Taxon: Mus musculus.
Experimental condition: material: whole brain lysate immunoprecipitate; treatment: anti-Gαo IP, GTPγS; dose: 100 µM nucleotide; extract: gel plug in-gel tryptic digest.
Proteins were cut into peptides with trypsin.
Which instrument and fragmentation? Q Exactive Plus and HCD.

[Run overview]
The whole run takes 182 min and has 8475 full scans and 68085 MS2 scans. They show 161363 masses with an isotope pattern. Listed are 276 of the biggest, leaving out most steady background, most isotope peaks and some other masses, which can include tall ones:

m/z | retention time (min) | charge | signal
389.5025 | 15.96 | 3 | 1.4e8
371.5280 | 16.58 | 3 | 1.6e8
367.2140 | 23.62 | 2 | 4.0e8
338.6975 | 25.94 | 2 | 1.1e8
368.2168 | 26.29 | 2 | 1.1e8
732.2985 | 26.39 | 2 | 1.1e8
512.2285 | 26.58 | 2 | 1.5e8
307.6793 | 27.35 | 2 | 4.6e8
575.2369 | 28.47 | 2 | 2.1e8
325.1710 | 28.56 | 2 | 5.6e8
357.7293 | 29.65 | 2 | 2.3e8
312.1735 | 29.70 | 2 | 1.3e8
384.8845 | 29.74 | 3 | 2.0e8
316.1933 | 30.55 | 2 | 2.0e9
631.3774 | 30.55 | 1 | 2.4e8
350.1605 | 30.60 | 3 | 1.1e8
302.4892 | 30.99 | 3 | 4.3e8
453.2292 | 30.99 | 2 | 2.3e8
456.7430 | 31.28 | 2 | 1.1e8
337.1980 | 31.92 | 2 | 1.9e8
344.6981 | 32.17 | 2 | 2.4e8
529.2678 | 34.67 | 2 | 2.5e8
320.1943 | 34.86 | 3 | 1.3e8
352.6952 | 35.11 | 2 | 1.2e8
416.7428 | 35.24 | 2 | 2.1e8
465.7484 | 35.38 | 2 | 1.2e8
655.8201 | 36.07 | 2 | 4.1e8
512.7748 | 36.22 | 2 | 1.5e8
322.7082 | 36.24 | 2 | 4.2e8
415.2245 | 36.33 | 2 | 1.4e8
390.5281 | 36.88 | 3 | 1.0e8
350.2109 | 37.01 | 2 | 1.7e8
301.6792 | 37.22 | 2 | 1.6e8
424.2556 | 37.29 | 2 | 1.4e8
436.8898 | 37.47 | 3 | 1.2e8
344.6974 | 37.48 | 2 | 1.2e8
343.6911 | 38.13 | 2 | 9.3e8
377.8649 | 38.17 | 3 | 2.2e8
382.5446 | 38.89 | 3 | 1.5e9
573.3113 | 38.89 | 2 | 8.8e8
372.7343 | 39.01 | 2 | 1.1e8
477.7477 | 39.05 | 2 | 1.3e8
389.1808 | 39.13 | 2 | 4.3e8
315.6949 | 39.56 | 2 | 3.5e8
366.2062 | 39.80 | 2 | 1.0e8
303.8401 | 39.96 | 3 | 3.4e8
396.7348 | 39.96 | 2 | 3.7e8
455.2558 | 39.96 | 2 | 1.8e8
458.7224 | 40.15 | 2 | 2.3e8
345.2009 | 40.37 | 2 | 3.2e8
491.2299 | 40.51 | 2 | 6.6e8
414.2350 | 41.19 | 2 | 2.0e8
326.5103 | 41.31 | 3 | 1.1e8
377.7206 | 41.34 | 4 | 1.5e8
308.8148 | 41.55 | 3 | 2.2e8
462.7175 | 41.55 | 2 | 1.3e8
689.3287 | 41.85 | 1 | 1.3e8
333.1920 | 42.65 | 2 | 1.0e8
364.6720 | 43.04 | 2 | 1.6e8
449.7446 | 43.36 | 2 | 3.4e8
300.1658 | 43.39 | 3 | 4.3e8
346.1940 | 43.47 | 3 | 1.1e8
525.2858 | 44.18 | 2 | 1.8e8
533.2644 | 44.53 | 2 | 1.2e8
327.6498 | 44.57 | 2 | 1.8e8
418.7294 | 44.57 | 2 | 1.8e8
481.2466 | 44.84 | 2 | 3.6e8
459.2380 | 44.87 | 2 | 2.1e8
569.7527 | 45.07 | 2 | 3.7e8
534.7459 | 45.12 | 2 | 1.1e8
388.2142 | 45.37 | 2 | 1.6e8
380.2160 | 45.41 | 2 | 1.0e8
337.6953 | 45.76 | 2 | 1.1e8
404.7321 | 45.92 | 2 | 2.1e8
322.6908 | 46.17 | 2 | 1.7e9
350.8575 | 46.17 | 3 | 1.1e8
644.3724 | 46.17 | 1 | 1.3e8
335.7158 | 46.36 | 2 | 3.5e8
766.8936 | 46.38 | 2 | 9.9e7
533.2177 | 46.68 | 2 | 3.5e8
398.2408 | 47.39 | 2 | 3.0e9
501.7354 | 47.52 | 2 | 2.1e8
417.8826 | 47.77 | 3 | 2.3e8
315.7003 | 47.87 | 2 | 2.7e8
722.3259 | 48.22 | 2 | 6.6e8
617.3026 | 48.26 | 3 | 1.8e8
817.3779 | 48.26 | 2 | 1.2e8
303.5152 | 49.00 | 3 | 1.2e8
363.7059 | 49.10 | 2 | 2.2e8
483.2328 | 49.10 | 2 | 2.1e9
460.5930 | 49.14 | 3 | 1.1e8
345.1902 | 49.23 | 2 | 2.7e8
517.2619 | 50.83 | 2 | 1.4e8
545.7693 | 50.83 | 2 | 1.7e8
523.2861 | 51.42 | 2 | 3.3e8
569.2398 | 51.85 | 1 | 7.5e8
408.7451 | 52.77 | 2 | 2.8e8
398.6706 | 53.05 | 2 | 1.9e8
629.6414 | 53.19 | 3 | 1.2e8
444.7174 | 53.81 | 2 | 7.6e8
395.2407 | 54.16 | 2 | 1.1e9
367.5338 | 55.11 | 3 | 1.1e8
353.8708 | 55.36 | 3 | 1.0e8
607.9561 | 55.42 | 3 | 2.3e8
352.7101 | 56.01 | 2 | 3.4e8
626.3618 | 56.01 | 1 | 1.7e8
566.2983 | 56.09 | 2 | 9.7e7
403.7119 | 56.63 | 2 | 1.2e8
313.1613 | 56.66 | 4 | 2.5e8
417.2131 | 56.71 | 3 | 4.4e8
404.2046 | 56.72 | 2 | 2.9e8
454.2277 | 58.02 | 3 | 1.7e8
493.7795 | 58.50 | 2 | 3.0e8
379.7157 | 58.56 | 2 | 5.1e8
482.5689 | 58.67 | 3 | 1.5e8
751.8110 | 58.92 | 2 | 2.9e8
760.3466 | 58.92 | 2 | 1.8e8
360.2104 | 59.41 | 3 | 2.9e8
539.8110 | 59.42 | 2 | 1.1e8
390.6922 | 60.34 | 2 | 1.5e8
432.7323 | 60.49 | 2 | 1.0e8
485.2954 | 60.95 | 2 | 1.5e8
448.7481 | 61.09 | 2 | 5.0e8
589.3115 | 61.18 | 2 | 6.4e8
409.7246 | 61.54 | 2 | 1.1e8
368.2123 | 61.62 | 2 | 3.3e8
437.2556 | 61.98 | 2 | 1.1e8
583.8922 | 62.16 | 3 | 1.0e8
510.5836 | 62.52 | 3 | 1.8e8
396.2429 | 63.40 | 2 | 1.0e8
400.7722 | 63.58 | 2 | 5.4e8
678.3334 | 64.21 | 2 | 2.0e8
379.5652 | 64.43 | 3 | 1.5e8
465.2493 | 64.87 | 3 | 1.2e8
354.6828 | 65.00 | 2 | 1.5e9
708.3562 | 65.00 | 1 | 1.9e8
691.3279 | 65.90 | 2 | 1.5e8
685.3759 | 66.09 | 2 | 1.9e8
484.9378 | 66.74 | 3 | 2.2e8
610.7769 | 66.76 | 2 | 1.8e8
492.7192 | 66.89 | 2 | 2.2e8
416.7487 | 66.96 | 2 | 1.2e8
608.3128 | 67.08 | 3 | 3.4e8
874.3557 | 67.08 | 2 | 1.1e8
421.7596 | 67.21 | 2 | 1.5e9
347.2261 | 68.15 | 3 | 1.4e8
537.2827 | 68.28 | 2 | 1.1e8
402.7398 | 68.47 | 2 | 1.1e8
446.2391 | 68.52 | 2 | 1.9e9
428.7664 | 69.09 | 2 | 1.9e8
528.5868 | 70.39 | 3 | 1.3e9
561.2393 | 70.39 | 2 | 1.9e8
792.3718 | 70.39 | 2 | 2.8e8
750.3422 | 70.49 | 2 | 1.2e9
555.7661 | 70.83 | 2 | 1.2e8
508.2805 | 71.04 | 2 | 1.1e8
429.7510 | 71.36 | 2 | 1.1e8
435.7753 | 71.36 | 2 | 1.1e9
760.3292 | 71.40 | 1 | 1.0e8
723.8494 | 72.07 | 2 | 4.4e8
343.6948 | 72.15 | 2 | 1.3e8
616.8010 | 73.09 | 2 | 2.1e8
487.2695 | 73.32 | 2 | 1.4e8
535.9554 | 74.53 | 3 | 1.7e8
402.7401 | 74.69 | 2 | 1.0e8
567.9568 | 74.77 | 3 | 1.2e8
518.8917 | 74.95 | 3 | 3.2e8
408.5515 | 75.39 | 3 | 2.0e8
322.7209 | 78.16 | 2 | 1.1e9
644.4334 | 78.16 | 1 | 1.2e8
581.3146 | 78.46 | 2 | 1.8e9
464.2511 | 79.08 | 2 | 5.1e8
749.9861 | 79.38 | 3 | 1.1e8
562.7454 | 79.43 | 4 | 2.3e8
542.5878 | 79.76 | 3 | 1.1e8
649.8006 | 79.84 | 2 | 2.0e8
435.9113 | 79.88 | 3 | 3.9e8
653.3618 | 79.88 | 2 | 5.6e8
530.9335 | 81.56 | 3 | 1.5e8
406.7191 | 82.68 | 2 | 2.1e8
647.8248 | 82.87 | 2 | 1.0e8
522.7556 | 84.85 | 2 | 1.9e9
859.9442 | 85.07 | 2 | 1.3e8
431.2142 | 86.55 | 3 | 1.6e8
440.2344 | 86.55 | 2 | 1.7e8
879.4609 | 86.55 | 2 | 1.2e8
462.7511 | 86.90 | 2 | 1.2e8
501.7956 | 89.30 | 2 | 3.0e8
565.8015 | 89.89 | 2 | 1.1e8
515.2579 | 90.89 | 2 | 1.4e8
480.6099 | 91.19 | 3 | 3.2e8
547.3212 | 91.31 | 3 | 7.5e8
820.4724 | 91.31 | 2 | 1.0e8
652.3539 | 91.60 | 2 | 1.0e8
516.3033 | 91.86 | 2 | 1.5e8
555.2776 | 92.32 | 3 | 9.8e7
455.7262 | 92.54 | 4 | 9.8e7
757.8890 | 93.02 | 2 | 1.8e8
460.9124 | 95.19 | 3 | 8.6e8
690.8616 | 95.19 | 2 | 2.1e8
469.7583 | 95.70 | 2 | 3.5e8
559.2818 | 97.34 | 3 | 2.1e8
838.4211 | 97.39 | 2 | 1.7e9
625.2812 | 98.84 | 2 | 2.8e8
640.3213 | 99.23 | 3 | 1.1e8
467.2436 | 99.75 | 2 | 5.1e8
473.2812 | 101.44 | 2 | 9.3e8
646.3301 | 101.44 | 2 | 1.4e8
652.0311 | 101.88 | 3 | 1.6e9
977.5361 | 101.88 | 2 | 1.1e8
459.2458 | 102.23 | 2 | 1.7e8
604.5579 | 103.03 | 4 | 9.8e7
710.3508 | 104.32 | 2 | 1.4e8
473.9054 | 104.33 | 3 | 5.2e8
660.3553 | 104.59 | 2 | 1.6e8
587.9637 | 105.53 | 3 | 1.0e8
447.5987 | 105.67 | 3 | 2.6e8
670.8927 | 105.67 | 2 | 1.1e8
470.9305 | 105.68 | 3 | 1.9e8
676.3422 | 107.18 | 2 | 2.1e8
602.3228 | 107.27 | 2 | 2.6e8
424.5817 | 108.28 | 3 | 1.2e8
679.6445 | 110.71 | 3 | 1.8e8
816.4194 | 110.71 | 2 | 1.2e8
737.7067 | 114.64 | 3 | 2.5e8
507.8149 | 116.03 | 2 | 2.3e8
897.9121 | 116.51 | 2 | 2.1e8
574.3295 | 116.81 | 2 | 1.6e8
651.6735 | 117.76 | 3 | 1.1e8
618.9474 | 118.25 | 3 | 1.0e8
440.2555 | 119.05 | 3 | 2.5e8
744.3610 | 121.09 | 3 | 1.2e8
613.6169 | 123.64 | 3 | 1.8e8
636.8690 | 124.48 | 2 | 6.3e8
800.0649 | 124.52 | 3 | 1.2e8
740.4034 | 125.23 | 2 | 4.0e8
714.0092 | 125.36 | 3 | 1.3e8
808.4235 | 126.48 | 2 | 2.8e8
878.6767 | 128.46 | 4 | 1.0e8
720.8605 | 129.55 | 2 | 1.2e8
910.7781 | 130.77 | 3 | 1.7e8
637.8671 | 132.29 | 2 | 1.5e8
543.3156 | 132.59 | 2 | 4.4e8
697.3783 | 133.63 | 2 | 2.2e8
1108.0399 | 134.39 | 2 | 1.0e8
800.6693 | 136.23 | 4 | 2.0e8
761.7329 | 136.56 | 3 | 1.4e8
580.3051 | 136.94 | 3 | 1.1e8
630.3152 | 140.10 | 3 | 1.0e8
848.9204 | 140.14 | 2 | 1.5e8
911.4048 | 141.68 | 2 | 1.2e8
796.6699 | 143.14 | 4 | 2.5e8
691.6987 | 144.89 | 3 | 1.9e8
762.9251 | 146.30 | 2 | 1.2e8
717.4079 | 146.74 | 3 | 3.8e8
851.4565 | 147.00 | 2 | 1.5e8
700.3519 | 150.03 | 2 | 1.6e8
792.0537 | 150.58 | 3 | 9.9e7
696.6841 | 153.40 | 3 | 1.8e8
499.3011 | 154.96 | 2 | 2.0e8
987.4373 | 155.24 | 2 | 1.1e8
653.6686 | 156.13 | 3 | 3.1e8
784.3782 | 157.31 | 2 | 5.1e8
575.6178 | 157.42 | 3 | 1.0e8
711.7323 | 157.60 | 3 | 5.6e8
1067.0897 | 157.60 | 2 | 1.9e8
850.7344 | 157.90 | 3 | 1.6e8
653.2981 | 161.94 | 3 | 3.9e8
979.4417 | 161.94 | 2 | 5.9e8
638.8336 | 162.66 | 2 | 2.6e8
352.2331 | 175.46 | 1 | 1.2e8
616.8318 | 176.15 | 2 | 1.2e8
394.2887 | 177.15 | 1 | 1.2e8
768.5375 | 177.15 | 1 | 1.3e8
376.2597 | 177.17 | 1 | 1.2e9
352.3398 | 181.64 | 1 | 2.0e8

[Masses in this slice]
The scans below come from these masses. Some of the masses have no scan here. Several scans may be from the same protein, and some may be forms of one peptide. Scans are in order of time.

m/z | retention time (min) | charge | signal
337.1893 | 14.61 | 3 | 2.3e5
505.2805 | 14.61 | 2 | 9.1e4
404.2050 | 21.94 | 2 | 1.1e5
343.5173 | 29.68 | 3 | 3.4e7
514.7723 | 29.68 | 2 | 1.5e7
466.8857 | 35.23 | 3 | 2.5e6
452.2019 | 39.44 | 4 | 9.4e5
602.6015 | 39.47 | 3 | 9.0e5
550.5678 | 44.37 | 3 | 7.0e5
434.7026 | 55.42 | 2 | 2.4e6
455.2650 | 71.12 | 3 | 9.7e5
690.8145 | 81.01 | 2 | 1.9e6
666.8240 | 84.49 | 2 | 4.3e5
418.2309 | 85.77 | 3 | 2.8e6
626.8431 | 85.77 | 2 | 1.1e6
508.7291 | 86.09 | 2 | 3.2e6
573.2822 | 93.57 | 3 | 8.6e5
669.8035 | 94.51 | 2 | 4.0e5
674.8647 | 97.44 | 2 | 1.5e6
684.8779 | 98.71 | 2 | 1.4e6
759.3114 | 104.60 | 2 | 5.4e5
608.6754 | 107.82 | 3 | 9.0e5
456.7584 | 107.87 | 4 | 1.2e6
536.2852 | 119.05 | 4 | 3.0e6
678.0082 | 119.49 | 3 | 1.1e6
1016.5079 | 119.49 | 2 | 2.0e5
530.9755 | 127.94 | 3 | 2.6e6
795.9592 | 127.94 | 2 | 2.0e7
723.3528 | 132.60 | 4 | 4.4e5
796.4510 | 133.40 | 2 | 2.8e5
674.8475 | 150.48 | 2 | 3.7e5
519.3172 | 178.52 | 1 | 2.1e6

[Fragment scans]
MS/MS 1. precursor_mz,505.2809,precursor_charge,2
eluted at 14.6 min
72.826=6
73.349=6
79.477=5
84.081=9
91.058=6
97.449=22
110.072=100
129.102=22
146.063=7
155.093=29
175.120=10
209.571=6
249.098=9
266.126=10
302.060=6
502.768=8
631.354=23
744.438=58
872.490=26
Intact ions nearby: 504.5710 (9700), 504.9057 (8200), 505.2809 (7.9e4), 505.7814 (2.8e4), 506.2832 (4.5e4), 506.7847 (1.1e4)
Peak annotations:
ion	m/z
y(1) +R	175.120
y(5)	631.354
y(6) +L	744.438
y(7) +Q	872.490
b(2) +HQ	266.126
b(2)-NH3	249.098
immonium K-NH3	84.081
immonium H	110.072
Candidate: HQLAEQKR - 0.98

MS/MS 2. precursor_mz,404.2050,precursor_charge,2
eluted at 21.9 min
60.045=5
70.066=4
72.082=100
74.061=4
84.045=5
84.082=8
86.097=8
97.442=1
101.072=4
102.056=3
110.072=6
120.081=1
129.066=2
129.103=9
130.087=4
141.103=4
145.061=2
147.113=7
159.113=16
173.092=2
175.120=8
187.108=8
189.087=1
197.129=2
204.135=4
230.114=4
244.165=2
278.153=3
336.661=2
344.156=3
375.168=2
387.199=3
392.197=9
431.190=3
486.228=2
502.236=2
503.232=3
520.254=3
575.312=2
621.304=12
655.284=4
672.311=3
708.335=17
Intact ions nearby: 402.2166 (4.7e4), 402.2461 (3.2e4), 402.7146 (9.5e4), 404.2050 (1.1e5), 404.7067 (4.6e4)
Peak annotations:
ion	m/z
y(1) +K	147.113
y(2) +M	278.153
y(3) +N	392.197
y(4) +Q	520.254
y(5) +T	621.304
y(6) +S	708.335
b(2) +VS	187.108
y(1)-H2O	129.103
y(1)-NH3	130.087
y(3)-NH3	375.168
y(4)-NH3	503.232
a(2)	159.113
ST internal	189.087
TQ internal	230.114
TQN internal	344.156
STQN internal	431.190
immonium S	60.045
immonium V	72.082
immonium T	74.061
immonium Q-NH3	84.045
immonium K-NH3	84.082
immonium Q	101.072
Candidate: VSTQNMK - 0.99

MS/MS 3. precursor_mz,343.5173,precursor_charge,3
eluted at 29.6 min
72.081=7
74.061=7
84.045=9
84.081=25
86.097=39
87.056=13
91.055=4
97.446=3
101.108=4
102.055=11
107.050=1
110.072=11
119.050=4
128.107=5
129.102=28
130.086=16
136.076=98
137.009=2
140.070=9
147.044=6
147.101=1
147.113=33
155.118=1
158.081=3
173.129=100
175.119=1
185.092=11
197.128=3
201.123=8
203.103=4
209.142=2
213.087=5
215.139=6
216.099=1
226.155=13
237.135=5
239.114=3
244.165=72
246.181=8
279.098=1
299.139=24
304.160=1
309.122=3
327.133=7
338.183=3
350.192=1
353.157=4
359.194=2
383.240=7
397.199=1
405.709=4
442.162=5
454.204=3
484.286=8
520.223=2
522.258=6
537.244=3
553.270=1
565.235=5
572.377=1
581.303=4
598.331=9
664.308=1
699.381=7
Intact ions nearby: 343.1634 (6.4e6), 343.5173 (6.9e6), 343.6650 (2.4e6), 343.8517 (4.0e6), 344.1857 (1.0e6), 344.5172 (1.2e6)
Peak annotations:
ion	m/z
y(1) +K	147.113
y(1)++	74.061
y(2) +V	246.181
y(3) +H	383.240
y(4) +T	484.286
y(5) +N	598.331
y(6) +T	699.381
y(6)++	350.192
b(2) +SL	201.123
y(1)-H2O	129.102
y(1)-NH3	130.086
y(5)-NH3	581.303
y(7)-H2O++	405.709
a(2)	173.129
THV internal	338.183
NTH internal	353.157
TNTH internal	454.204
immonium V	72.081
immonium E-H2O	84.045
immonium K-NH3	84.081
immonium L/I	86.097
immonium N	87.056
immonium K	101.108
immonium E	102.055
immonium H	110.072
Candidate: SLETNTHVK - 0.99

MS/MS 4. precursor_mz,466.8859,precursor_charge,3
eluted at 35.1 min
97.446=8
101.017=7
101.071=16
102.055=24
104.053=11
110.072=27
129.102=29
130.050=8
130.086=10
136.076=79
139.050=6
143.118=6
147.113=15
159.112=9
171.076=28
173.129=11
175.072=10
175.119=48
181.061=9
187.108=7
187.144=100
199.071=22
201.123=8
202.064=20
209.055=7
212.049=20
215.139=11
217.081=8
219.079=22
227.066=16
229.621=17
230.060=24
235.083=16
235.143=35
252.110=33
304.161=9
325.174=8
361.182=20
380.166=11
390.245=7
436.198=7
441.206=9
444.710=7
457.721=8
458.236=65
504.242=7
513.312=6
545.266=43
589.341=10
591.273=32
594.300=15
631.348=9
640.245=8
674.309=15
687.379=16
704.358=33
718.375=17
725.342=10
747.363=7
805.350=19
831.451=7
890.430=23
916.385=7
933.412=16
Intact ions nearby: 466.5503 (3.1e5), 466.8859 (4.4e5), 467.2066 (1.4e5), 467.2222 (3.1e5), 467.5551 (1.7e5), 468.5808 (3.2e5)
Peak annotations:
ion	m/z
y(1) +R	175.119
y(2) +E	304.161
y(3) +G	361.182
y(4) +P	458.236
y(4)++	229.621
y(5) +S	545.266
y(6) +E	674.309
y(7) +M	805.350
y(8) +Q	933.412
b(2) +TI	215.139
b(5) +NHQ	594.300
b(6) +M	725.342
y(4)-NH3	441.206
y(8)-NH3	916.385
a(2)	187.144
NHQ internal	380.166
immonium Q	101.071
immonium E	102.055
immonium M	104.053
immonium H	110.072
Candidate: TINHQMESPGER - 0.99

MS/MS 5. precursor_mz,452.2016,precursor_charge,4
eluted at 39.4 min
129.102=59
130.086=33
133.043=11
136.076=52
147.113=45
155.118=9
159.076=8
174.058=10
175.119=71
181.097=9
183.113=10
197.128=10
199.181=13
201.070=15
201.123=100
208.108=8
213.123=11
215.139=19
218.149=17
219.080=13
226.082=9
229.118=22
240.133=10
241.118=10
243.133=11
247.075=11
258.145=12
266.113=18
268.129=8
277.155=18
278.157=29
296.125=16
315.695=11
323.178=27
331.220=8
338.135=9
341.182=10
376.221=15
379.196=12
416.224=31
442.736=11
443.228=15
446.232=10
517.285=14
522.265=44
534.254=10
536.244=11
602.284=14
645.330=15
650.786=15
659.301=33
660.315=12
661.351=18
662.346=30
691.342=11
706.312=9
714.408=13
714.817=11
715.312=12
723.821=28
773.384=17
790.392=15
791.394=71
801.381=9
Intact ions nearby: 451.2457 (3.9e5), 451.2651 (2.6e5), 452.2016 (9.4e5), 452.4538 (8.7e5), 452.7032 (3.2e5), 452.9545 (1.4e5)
Peak annotations:
ion	m/z
y(1) +R	175.119
y(2) +R	331.220
y(6)++	416.224
y(8)++ +PD	522.265
y(9)++ +C(+57.02)	602.284
y(10)++ +N	659.301
y(11)++ +E	723.821
b(2) +MD	247.075
y(10)-NH3++	650.786
y(11)-H2O++	714.817
y(11)-NH3++	715.312
a(2)	219.080
PDK internal	341.182
immonium C(cam)	133.043
Candidate: MDLENC(+57.02)PDKENERR - 0.99

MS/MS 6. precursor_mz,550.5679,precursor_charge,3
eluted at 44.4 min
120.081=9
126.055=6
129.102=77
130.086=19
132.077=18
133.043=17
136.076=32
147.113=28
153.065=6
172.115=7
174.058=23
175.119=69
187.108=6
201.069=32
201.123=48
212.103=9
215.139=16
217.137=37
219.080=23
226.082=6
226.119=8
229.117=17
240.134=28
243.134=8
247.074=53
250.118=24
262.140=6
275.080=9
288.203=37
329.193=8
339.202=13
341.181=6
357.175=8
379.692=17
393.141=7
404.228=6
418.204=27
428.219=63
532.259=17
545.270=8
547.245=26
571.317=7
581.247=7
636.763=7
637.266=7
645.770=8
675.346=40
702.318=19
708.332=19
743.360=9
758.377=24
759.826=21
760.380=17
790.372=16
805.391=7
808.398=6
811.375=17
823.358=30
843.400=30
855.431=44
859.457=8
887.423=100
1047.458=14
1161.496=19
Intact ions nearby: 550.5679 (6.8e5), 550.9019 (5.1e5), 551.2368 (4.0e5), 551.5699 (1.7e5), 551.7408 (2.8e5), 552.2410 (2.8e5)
Relative to scan 5, this peptide measures about 156.10 Da lighter. Recurring here: that scan's b(2) and y(1). Moved by the same mass, divided by the ion's charge: that scan's y(10)++ to 581.247 (y(9)++ here), y(11)++ to 645.770 (y(10)++ here).
Peak annotations:
ion	m/z
y(1) +R	175.119
y(3) +NE	418.204
y(4) +E	547.245
y(5) +K	675.346
y(6) +D	790.372
y(7) +P	887.423
y(8) +C(+57.02)	1047.458
y(9) +N	1161.496
y(9)++	581.247
y(10)++ +E	645.770
y(11)++ +L	702.318
y(12)++ +D	759.826
b(2) +MD	247.074
y(10)-H2O++	636.763
y(10)-NH3++	637.266
a(2)	219.080
PDK internal	341.181
LEN internal	357.175
immonium C(cam)	133.043
Candidate: MDLENC(+57.02)PDKENER - 0.99

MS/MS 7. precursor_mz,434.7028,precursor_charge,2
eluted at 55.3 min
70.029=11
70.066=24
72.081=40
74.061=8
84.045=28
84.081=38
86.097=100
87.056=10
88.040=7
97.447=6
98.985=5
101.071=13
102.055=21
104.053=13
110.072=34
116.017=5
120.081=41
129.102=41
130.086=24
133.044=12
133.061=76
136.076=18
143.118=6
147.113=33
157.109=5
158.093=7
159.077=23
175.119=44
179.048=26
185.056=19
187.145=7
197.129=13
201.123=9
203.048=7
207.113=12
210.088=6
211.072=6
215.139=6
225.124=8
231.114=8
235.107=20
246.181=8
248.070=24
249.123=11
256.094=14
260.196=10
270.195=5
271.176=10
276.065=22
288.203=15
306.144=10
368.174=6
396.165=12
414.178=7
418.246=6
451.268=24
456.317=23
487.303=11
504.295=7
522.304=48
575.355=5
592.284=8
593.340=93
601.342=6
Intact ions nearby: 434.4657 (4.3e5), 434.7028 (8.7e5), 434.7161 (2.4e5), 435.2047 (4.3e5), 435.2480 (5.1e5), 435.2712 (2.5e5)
Peak annotations:
ion	m/z
y(1) +R	175.119
y(2) +I	288.203
y(4) +SF	522.304
y(5) +A	593.340
b(2) +DC(+57.02)	276.065
y(1)-H2O	157.109
y(1)-NH3	158.093
y(2)-H2O	270.195
y(2)-NH3	271.176
y(3)-NH3	418.246
y(4)-H2O	504.295
a(1)	88.040
a(2)	248.070
ASF internal	306.144
immonium L/I	86.097
immonium F	120.081
immonium C(cam)	133.044
Candidate: DC(+57.02)ASFIR - 0.95

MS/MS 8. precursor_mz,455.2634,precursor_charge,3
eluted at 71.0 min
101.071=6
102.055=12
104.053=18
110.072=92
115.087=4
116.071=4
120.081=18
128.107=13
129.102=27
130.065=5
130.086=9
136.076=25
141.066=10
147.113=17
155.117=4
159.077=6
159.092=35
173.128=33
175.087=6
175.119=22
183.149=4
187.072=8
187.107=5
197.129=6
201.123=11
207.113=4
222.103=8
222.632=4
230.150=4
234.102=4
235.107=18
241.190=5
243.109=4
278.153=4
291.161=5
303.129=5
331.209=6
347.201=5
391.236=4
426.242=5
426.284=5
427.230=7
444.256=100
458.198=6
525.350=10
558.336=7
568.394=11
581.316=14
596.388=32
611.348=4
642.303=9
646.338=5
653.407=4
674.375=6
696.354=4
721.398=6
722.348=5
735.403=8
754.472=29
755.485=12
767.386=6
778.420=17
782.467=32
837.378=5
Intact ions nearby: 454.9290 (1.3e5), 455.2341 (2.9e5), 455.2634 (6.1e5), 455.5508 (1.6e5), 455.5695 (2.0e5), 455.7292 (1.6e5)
Peak annotations: none made
Candidate: no reliable match

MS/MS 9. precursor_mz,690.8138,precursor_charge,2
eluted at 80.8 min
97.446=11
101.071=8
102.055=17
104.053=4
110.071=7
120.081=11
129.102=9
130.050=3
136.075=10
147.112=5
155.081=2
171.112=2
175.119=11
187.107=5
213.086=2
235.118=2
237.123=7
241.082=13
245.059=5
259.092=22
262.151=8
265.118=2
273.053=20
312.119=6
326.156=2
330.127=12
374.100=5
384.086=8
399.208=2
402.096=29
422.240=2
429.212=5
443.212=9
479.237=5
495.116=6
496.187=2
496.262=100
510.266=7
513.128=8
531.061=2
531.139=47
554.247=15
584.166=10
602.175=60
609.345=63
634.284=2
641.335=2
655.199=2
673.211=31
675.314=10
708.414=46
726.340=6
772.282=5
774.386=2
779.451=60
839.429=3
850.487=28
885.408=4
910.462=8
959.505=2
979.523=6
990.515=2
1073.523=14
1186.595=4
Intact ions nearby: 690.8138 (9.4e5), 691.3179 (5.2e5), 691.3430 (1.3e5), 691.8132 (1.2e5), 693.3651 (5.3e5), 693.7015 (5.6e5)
Peak annotations:
ion	m/z
y(1) +R	175.119
y(2) +S	262.151
y(3) +H	399.208
y(4) +P	496.262
y(5) +L	609.345
y(6) +V	708.414
y(7) +A	779.451
y(8) +A	850.487
y(9) +E	979.523
b(2) +C(+39.99)E	273.053
b(3) +E	402.096
b(4) +E	531.139
b(5) +A	602.175
b(6) +A	673.211
b(7) +V	772.282
y(4)-NH3	479.237
b(3)-H2O	384.086
b(4)-H2O	513.128
b(5)-H2O	584.166
b(6)-H2O	655.199
a(2)	245.059
a(3)	374.100
AV internal	171.112
PH internal	235.118
EE-H2O internal	241.082
EE internal	259.092
EEA-H2O internal	312.119
EEA internal	330.127
immonium E	102.055
immonium H	110.071
Candidate: C(+39.99)EEEAAVLPHSR - 0.75 or something unlisted - 0.25

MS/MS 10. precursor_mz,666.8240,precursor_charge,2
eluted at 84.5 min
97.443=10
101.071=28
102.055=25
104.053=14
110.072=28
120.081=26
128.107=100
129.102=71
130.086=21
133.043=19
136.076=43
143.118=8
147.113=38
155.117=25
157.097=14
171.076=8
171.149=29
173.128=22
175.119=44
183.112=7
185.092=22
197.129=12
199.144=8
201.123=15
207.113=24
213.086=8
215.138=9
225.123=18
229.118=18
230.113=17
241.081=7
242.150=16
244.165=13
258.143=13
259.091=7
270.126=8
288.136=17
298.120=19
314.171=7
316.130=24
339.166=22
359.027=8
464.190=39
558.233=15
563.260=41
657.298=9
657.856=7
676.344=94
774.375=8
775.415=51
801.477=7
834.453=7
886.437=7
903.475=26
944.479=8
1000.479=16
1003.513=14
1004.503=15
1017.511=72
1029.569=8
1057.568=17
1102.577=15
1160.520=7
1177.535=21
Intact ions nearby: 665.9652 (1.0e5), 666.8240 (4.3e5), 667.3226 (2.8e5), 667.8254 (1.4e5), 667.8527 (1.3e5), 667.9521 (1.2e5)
Peak annotations:
ion	m/z
y(1) +R	175.119
y(3) +C(+57.02)E	464.190
y(4) +V	563.260
y(5) +L	676.344
y(6) +V	775.415
y(7) +Q	903.475
y(8) +N	1017.511
y(9) +C(+57.02)	1177.535
b(2) +(+42.01)-IC(+57.02)	316.130
b(4) +NQ	558.233
b(5) +V	657.298
y(7)-NH3	886.437
y(8)-NH3	1000.479
y(9)-NH3	1160.520
b(2)-H2O	298.120
a(1)	128.107
a(2)	288.136
immonium Q	101.071
immonium E	102.055
immonium C(cam)	133.043
Candidate: (+42.01)-IC(+57.02)NQVLVC(+57.02)ER - 0.85 or something unlisted - 0.15

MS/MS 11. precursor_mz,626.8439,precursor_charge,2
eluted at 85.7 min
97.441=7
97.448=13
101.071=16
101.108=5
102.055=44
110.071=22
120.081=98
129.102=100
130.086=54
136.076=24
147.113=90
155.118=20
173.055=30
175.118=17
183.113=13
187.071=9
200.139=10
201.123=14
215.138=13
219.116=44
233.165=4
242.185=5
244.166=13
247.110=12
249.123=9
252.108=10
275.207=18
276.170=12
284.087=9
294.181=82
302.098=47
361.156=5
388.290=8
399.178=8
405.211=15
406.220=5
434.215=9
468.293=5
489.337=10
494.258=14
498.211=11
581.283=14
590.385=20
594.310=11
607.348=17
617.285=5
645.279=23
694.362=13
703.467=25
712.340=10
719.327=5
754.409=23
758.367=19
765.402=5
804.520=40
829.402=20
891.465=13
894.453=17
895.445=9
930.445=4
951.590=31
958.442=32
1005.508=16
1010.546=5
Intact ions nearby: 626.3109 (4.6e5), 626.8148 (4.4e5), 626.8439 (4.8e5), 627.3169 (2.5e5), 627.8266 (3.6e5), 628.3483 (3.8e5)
Peak annotations:
ion	m/z
y(1) +K	147.113
y(2) +K	275.207
y(3) +L	388.290
y(4) +T	489.337
y(5) +T	590.385
y(6) +L	703.467
y(7) +T	804.520
y(8) +F	951.590
b(2) +DG	173.055
b(3) +E	302.098
y(1)-H2O	129.102
y(1)-NH3	130.086
b(3)-H2O	284.087
immonium K	101.108
immonium E	102.055
immonium F	120.081
Candidate: DGEFTLTTLKK - 0.99

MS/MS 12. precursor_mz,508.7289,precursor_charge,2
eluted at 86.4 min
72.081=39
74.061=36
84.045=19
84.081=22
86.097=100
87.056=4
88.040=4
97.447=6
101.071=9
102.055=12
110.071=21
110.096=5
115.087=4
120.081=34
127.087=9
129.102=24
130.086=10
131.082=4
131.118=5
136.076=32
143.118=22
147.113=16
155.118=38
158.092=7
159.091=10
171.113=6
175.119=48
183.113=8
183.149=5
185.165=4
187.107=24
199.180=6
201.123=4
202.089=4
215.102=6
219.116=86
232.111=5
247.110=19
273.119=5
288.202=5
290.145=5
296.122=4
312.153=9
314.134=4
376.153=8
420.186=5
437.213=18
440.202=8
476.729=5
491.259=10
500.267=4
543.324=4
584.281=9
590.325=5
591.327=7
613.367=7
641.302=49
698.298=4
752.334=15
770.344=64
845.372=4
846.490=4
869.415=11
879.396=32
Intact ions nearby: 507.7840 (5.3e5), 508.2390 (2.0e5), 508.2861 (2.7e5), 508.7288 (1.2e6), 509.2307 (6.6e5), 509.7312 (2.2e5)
Peak annotations:
ion	m/z
y(1) +R	175.119
y(2) +D	290.145
y(3) +F	437.213
y(4) +F	584.281
y(5) +G	641.302
y(6) +E	770.344
y(7) +V	869.415
b(2) +M(+15.99)V	247.110
b(3) +E	376.153
y(1)-NH3	158.092
y(2)-NH3	273.119
y(3)-NH3	420.186
y(5)-H2O++	312.153
y(6)-H2O	752.334
b(2)-CH4SO	183.113
a(2)	219.116
precursor-CH4SO++	476.729
immonium V	72.081
immonium E-H2O	84.045
immonium D	88.040
immonium E	102.055
immonium F	120.081
Candidate: M(+15.99)VEGFFDR - 0.99

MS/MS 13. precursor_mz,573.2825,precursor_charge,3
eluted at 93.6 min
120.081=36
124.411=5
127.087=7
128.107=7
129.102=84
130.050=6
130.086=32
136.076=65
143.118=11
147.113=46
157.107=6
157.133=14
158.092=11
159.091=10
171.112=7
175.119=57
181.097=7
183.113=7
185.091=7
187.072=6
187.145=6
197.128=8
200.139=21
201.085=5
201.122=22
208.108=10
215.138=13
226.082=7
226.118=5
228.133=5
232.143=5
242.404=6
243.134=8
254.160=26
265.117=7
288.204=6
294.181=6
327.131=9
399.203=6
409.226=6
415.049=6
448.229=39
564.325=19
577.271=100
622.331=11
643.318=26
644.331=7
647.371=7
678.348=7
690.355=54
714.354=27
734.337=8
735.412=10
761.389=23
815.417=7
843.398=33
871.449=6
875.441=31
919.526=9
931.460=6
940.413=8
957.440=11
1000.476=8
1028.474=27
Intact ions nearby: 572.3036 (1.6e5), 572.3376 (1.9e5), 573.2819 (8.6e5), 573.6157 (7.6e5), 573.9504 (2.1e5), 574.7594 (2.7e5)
Peak annotations:
ion	m/z
y(1) +R	175.119
y(3) +SW	448.229
y(4) +E	577.271
y(5) +I	690.355
y(6) +A	761.389
y(7) +N	875.441
b(2) +PR	254.160
b(5) +PYE	643.318
b(6) +A	714.354
b(7) +E	843.398
b(8) +N	957.440
b(9) +A	1028.474
y(1)-H2O	157.107
y(1)-NH3	158.092
b(8)-NH3	940.413
a(9)	1000.476
EA internal	201.085
IE-CO internal	215.138
IE internal	243.134
immonium Y	136.076
immonium W	159.091
Candidate: PRPYEAENAIESWR - 0.99

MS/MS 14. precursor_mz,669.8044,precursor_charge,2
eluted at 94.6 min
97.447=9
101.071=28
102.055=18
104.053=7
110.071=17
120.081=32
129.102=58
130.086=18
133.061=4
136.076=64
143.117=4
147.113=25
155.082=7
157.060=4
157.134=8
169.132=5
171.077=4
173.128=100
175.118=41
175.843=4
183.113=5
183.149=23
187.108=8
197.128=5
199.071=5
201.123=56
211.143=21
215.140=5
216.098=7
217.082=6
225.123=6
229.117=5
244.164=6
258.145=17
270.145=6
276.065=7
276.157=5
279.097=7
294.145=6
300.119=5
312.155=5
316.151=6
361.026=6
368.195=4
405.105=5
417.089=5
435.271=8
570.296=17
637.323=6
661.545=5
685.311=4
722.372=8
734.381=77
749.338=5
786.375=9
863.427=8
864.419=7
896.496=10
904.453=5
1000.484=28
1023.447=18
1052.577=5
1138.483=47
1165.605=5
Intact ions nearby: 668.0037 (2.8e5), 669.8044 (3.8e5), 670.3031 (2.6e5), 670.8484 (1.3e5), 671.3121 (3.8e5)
Peak annotations:
ion	m/z
y(1) +R	175.118
y(3) +LF	435.271
y(5) +SD	637.323
y(6) +P	734.381
y(7) +E	863.427
y(8) +C(+57.02)	1023.447
y(9) +D	1138.483
b(2) +TV	201.123
b(3) +D	316.151
b(2)-H2O	183.113
a(2)	173.128
DL internal	229.117
DC(+57.02) internal	276.065
PSD internal	300.119
DC(+57.02)E internal	405.105
immonium E	102.055
immonium F	120.081
Candidate: TVDC(+57.02)EPSDLFR - 0.99

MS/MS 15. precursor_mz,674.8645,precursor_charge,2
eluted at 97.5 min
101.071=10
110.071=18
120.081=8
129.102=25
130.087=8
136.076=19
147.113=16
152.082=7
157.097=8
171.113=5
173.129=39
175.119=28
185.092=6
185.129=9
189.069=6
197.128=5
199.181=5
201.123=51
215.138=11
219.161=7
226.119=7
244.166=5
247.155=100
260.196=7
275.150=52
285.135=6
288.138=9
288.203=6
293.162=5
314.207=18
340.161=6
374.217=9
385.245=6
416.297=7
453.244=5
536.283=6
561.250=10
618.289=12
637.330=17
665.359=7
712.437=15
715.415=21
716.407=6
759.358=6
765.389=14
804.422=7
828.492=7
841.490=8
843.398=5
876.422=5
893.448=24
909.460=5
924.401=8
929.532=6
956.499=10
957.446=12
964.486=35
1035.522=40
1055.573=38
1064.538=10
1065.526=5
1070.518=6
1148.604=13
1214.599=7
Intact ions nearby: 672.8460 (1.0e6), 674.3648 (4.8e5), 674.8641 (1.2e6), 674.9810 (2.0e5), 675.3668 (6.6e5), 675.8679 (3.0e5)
Peak annotations:
ion	m/z
y(1) +R	175.119
y(4) +FVD	536.283
y(5) +T	637.330
y(6) +Q	765.389
y(7) +Q	893.448
y(8) +A	964.486
y(9) +A	1035.522
y(10) +L	1148.604
b(2) +SL	201.123
b(3) +L	314.207
b(4) +A	385.245
y(7)-NH3	876.422
a(2)	173.129
immonium Q	101.071
immonium F	120.081
Candidate: SLLAAQQTFVDR - 0.99

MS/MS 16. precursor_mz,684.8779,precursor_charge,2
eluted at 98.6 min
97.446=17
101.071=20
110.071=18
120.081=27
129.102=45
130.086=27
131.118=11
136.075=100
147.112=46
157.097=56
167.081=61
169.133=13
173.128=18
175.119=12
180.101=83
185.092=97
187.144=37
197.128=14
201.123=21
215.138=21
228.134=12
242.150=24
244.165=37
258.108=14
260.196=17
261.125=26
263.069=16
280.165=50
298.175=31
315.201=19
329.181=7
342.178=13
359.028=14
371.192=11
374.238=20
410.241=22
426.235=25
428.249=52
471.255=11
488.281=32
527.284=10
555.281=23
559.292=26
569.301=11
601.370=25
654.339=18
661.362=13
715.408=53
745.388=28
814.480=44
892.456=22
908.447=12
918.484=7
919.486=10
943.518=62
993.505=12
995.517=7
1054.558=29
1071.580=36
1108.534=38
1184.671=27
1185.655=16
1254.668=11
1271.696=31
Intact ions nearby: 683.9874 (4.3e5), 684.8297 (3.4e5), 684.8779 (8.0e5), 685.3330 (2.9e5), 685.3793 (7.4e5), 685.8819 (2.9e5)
Peak annotations:
ion	m/z
y(1) +K	147.112
y(2) +I	260.196
y(3) +N	374.238
y(4) +N	488.281
y(5) +L	601.370
y(6) +N	715.408
y(7) +V	814.480
y(8) +E	943.518
y(9) +Q	1071.580
y(10) +L	1184.671
y(11) +S	1271.696
b(2) +PS	185.092
b(3) +L	298.175
b(4) +Q	426.235
b(5) +E	555.281
b(6) +V	654.339
b(9) +NLN	995.517
y(1)-H2O	129.102
y(1)-NH3	130.086
y(4)-NH3	471.255
y(9)-NH3	1054.558
y(9)-H2O++	527.284
y(11)-NH3	1254.668
b(2)-H2O	167.081
b(3)-H2O	280.165
a(2)	157.097
SL-CO internal	173.128
SL internal	201.123
NL internal	228.134
LQ internal	242.150
QE internal	258.108
SLQ internal	329.181
NLN internal	342.178
LQE internal	371.192
immonium Q	101.071
Candidate: PSLQEVNLNNIK - 0.99

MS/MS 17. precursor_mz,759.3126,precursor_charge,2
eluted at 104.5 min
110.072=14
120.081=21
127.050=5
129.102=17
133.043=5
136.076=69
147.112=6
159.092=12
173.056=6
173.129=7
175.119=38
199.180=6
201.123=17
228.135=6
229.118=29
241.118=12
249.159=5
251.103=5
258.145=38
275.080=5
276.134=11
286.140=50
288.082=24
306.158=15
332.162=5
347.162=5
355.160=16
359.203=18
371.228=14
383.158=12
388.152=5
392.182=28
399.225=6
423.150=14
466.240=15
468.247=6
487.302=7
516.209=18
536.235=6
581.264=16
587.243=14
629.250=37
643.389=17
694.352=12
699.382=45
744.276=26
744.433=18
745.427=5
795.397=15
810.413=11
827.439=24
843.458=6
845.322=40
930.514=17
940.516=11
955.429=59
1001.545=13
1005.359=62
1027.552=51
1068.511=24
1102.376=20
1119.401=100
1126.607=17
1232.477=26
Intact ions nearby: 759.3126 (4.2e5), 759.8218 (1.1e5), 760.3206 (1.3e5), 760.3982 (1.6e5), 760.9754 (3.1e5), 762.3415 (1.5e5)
Peak annotations:
ion	m/z
y(1) +R	175.119
y(2) +M	306.158
y(4) +C(+57.02)Y	629.250
y(5) +D	744.276
y(6) +T	845.322
y(7) +C(+57.02)	1005.359
y(8) +N	1119.401
y(9) +L	1232.477
b(2) +N(+0.98)G	173.056
b(3) +L	286.140
b(4) +L	399.225
y(8)-NH3	1102.376
a(3)	258.145
a(4)	371.228
LN internal	228.135
NC(+57.02) internal	275.080
immonium C(cam)	133.043
immonium Y	136.076
Candidate: N(+0.98)GLLNC(+57.02)TDC(+57.02)YMR - 0.98

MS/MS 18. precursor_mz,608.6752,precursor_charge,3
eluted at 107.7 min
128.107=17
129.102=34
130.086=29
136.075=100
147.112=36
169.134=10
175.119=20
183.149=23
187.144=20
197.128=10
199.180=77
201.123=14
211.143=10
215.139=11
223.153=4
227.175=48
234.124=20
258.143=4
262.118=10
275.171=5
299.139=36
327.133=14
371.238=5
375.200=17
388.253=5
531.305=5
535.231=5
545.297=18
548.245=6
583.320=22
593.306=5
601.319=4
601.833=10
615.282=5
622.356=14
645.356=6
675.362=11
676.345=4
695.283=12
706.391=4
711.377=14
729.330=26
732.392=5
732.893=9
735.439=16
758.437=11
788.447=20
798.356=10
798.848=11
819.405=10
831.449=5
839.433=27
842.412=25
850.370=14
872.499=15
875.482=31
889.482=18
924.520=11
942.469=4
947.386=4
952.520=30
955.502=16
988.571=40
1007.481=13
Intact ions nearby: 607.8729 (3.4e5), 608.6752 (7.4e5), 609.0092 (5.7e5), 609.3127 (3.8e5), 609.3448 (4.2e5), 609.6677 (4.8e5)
Peak annotations:
ion	m/z
y(1) +K	147.112
y(5)	622.356
y(6) +I	735.439
y(7) +H	872.499
b(2) +TL	215.139
b(3) +R	371.238
b(5) +PD	583.320
b(6) +Q	711.377
b(7) +Q	839.433
b(8) +L	952.520
b(9)++ +H	545.297
b(10)++ +I	601.833
b(11)++ +F	675.362
b(12)++ +N	732.392
y(1)-H2O	129.102
y(1)-NH3	130.086
b(2)-H2O	197.128
a(2)	187.144
a(8)	924.520
IFN internal	375.200
Candidate: TLRPDQQLHIFNTLK - 0.99

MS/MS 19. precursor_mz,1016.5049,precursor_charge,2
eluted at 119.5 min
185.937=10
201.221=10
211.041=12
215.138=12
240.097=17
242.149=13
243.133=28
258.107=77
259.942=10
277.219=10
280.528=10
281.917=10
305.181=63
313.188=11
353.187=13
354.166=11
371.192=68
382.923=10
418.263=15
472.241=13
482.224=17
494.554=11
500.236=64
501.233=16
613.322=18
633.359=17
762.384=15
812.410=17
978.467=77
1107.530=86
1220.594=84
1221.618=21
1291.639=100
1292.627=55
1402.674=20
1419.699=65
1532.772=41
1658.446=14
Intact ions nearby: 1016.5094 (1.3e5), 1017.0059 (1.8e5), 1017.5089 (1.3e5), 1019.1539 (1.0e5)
Peak annotations:
ion	m/z
y(3) +SAK	305.181
y(4) +I	418.263
y(6) +SQ	633.359
y(7) +E	762.384
y(9) +SE	978.467
y(10) +E	1107.530
y(11) +L	1220.594
y(12) +A	1291.639
y(13) +Q	1419.699
y(14) +I	1532.772
b(2) +LE	243.133
b(3) +Q	371.192
b(4) +E	500.236
b(5) +I	613.322
b(7) +QA	812.410
y(13)-NH3	1402.674
b(3)-H2O	353.187
b(3)-NH3	354.166
b(4)-H2O	482.224
a(2)	215.138
a(4)	472.241
EQ-H2O internal	240.097
IQ internal	242.149
EQ internal	258.107
IQA internal	313.188
Candidate: LEQEIQALESEESQISAK - 0.99

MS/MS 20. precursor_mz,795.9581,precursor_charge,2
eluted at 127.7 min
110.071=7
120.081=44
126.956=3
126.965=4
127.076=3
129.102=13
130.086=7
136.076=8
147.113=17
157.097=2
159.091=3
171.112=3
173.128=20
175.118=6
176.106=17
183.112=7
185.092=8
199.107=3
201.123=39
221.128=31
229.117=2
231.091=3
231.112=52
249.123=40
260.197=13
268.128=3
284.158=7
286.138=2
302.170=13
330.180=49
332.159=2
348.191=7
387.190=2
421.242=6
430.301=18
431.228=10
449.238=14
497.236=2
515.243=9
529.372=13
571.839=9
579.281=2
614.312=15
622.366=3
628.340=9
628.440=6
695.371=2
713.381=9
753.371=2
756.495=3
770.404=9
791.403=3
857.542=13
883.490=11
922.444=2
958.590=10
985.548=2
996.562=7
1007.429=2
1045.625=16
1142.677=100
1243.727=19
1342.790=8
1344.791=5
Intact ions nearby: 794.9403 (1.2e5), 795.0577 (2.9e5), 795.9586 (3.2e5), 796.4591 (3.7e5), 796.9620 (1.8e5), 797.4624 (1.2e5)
Peak annotations:
ion	m/z
y(1) +K	147.113
y(2) +L	260.197
y(4) +GI	430.301
y(5) +V	529.372
y(6) +V	628.440
y(7) +Q	756.495
y(8) +T	857.542
y(9) +T	958.590
y(10) +S	1045.625
y(11) +P	1142.677
y(11)++	571.839
y(12) +T	1243.727
y(12)++	622.366
y(13) +V	1342.790
b(2) +FT	249.123
b(3) +V	348.191
b(4) +T	449.238
y(1)-H2O	129.102
y(1)-NH3	130.086
b(2)-H2O	231.112
b(3)-H2O	330.180
b(4)-H2O	431.228
a(2)	221.128
a(4)	421.242
VG internal	157.097
GI internal	171.112
TV-CO internal	173.128
TV-H2O internal	183.112
PS internal	185.092
TP internal	199.107
TV internal	201.123
TPS-H2O internal	268.128
TVT-H2O internal	284.158
TPS internal	286.138
TVT internal	302.170
PSTTQ internal	515.243
PSTTQV internal	614.312
immonium F	120.081
Candidate: FTVTPSTTQVVGILK - 0.99

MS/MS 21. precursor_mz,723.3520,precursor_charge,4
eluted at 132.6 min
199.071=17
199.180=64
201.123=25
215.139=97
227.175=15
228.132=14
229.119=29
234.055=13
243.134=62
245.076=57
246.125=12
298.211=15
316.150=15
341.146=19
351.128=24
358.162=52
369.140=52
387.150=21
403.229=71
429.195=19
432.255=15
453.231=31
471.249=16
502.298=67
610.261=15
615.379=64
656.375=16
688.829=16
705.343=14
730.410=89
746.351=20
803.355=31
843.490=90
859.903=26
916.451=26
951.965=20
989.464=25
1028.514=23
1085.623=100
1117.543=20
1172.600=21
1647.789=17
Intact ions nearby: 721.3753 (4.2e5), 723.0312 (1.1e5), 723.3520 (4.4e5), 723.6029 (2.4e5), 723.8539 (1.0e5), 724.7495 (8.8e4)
Peak annotations:
ion	m/z
y(3) +KER	432.255
y(8)	989.464
y(9) +K	1117.543
y(12)++ +GSD	688.829
y(14)++ +NN(+0.98)	803.355
y(15)++ +I	859.903
y(16)++ +L	916.451
y(17)++ +A	951.965
b(7)	746.351
b(11)	1172.600
b(2)-H2O	199.071
b(4)-H2O	387.150
Candidate: ESTSLLDELALINN(+0.98)GSDKGNEQEKER - 0.75 or ESTSLLDELALIN(+0.98)NGSDKGNEQEKER - 0.10

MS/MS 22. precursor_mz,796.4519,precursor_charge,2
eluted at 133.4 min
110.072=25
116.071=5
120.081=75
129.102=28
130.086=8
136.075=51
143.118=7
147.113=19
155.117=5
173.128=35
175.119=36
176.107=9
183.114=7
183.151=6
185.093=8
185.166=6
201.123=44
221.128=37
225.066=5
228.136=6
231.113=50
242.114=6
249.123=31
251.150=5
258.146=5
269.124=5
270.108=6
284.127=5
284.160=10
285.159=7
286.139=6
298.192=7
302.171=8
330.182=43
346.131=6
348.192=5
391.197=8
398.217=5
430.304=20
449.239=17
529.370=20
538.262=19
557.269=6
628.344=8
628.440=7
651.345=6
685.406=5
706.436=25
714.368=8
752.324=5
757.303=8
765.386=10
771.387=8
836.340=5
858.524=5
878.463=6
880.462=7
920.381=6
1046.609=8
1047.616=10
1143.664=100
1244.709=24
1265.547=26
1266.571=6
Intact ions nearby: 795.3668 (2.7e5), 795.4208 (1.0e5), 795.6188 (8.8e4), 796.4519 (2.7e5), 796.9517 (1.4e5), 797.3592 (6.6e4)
Against scan 20, the neutral mass is about 0.99 Da heavier. Recurring here: that scan's b(2), b(3), b(4), y(1), y(4), y(5) and y(6). Moved by the same mass: that scan's y(8) to 858.524, y(10) to 1046.609, y(11) to 1143.664, y(12) to 1244.709.
Peak annotations:
ion	m/z
y(1) +K	147.113
y(4) +GIL	430.304
y(5) +V	529.370
y(6) +V	628.440
y(8) +TQ(+0.98)	858.524
y(10) +ST	1046.609
y(11) +P	1143.664
y(12) +T	1244.709
b(2) +FT	249.123
b(3) +V	348.192
b(4) +T	449.239
y(1)-H2O	129.102
y(1)-NH3	130.086
b(2)-H2O	231.113
b(3)-H2O	330.182
a(2)	221.128
TV-CO internal	173.128
TV-H2O internal	183.114
PS internal	185.093
TV internal	201.123
TVT-H2O internal	284.160
TPS internal	286.139
TVT internal	302.171
immonium F	120.081
y(10) isotope	1047.616
Candidate: FTVTPSTTQ(+0.98)VVGILK - 0.98

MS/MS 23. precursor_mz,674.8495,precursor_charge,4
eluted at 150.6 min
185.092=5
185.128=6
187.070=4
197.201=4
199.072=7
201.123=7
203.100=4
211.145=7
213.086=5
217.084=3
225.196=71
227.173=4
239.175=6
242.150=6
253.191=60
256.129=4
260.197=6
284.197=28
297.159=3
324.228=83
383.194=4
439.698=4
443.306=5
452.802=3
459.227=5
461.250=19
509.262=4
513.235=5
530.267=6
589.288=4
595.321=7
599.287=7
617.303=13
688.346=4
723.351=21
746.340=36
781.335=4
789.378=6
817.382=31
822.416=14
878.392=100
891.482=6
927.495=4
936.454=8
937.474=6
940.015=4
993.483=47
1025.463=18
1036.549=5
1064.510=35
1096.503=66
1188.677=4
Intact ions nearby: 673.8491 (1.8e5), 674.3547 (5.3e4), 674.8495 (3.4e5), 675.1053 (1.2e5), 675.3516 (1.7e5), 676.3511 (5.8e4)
Peak annotations:
ion	m/z
y(2) +IK	260.197
y(10)	1188.677
y(15)++	891.482
y(16)++ +P	940.015
b(4)	459.227
b(5) +A	530.267
b(6) +S	617.303
b(7) +E	746.340
b(8) +A	817.382
b(5)-NH3	513.235
b(6)-H2O	599.287
Candidate: RSQSASEAPLSQQHTLETLLEEIK picked at isotope +1 - 0.65 or RSQSASEAPLSQQ(+0.98)HTLETLLEEIK - 0.10 or RSQSASEAPLSQ(+0.98)QHTLETLLEEIK - 0.10 or something unlisted - 0.15

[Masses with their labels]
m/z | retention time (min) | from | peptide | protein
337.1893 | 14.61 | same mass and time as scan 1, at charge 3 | HQLAEQKR | Rnf41
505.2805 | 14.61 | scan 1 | HQLAEQKR | Rnf41
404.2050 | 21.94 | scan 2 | VSTQNMK | Abi2
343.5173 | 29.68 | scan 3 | SLETNTHVK | Tmod2
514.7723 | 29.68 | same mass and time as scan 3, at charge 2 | SLETNTHVK | Tmod2
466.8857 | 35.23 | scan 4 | TINHQMESPGER | Limch1
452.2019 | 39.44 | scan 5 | MDLENC(+57.02)PDKENERR | Limch1
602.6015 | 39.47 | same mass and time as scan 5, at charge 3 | MDLENC(+57.02)PDKENERR | Limch1
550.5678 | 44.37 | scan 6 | MDLENC(+57.02)PDKENER | Limch1
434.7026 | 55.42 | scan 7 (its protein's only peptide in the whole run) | DC(+57.02)ASFIR | Gcnt1 (rests on one peptide)
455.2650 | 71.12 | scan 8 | unlabelled | -
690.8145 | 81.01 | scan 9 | C(+39.99)EEEAAVLPHSR (uncertain) | Limch1, if the peptide is right
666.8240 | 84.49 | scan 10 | (+42.01)-IC(+57.02)NQVLVC(+57.02)ER | Sucla2
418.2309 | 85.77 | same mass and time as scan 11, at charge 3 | DGEFTLTTLKK | Pakap
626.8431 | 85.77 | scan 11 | DGEFTLTTLKK | Pakap
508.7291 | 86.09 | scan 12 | M(+15.99)VEGFFDR | Glud1
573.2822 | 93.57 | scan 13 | PRPYEAENAIESWR | Capza2
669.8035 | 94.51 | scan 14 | TVDC(+57.02)EPSDLFR | Cds2
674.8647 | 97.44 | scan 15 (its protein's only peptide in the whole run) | SLLAAQQTFVDR | Pik3c3 (rests on one peptide)
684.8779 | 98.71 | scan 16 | PSLQEVNLNNIK | Tmod2
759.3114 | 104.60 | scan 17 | N(+0.98)GLLNC(+57.02)TDC(+57.02)YMR | Limch1
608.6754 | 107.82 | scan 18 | TLRPDQQLHIFNTLK | Cds2
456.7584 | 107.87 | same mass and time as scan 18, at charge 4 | TLRPDQQLHIFNTLK | Cds2
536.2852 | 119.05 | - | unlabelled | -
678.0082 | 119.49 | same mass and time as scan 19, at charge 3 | LEQEIQALESEESQISAK | Pakap
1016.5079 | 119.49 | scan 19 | LEQEIQALESEESQISAK | Pakap
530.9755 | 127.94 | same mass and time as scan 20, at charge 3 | FTVTPSTTQVVGILK | Capza2
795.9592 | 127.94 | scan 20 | FTVTPSTTQVVGILK | Capza2
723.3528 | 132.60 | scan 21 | ESTSLLDELALINN(+0.98)GSDKGNEQEKER (site uncertain) | Sestd1
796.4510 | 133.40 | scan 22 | FTVTPSTTQ(+0.98)VVGILK | Capza2
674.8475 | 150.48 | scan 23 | RSQSASEAPLSQQHTLETLLEEIK picked at isotope +1 (uncertain) | Coro6
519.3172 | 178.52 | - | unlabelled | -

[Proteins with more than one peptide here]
- Scans 3 and 16: 2 peptides of Tropomodulin-2 (Tmod2, Q9JKK7). These scans cover residues 197-208 and 221-229 of its 351 residues.
- Scans 4, 5, 6 and 17: 4 peptides of LIM and calponin homology domains-containing protein 1 (Limch1, Q3UH68). These scans cover residues 858-871, 966-977 and 1036-1047 of its 1057 residues. Scan 9 may belong here too.
- Scans 11 and 19: 2 peptides of PALM2-AKAP2 fusion protein (Pakap, O54931). These scans cover residues 87-104 and 361-371 of its 1089 residues.
- Scans 13, 20 and 22: 2 peptides of F-actin-capping protein subunit alpha-2 (Capza2, P47754). These scans cover residues 108-121 and 179-193 of its 286 residues.
- Scans 14 and 18: 2 peptides of Phosphatidate cytidylyltransferase 2 (Cds2, Q99L43). These scans cover residues 300-310 and 414-428 of its 444 residues.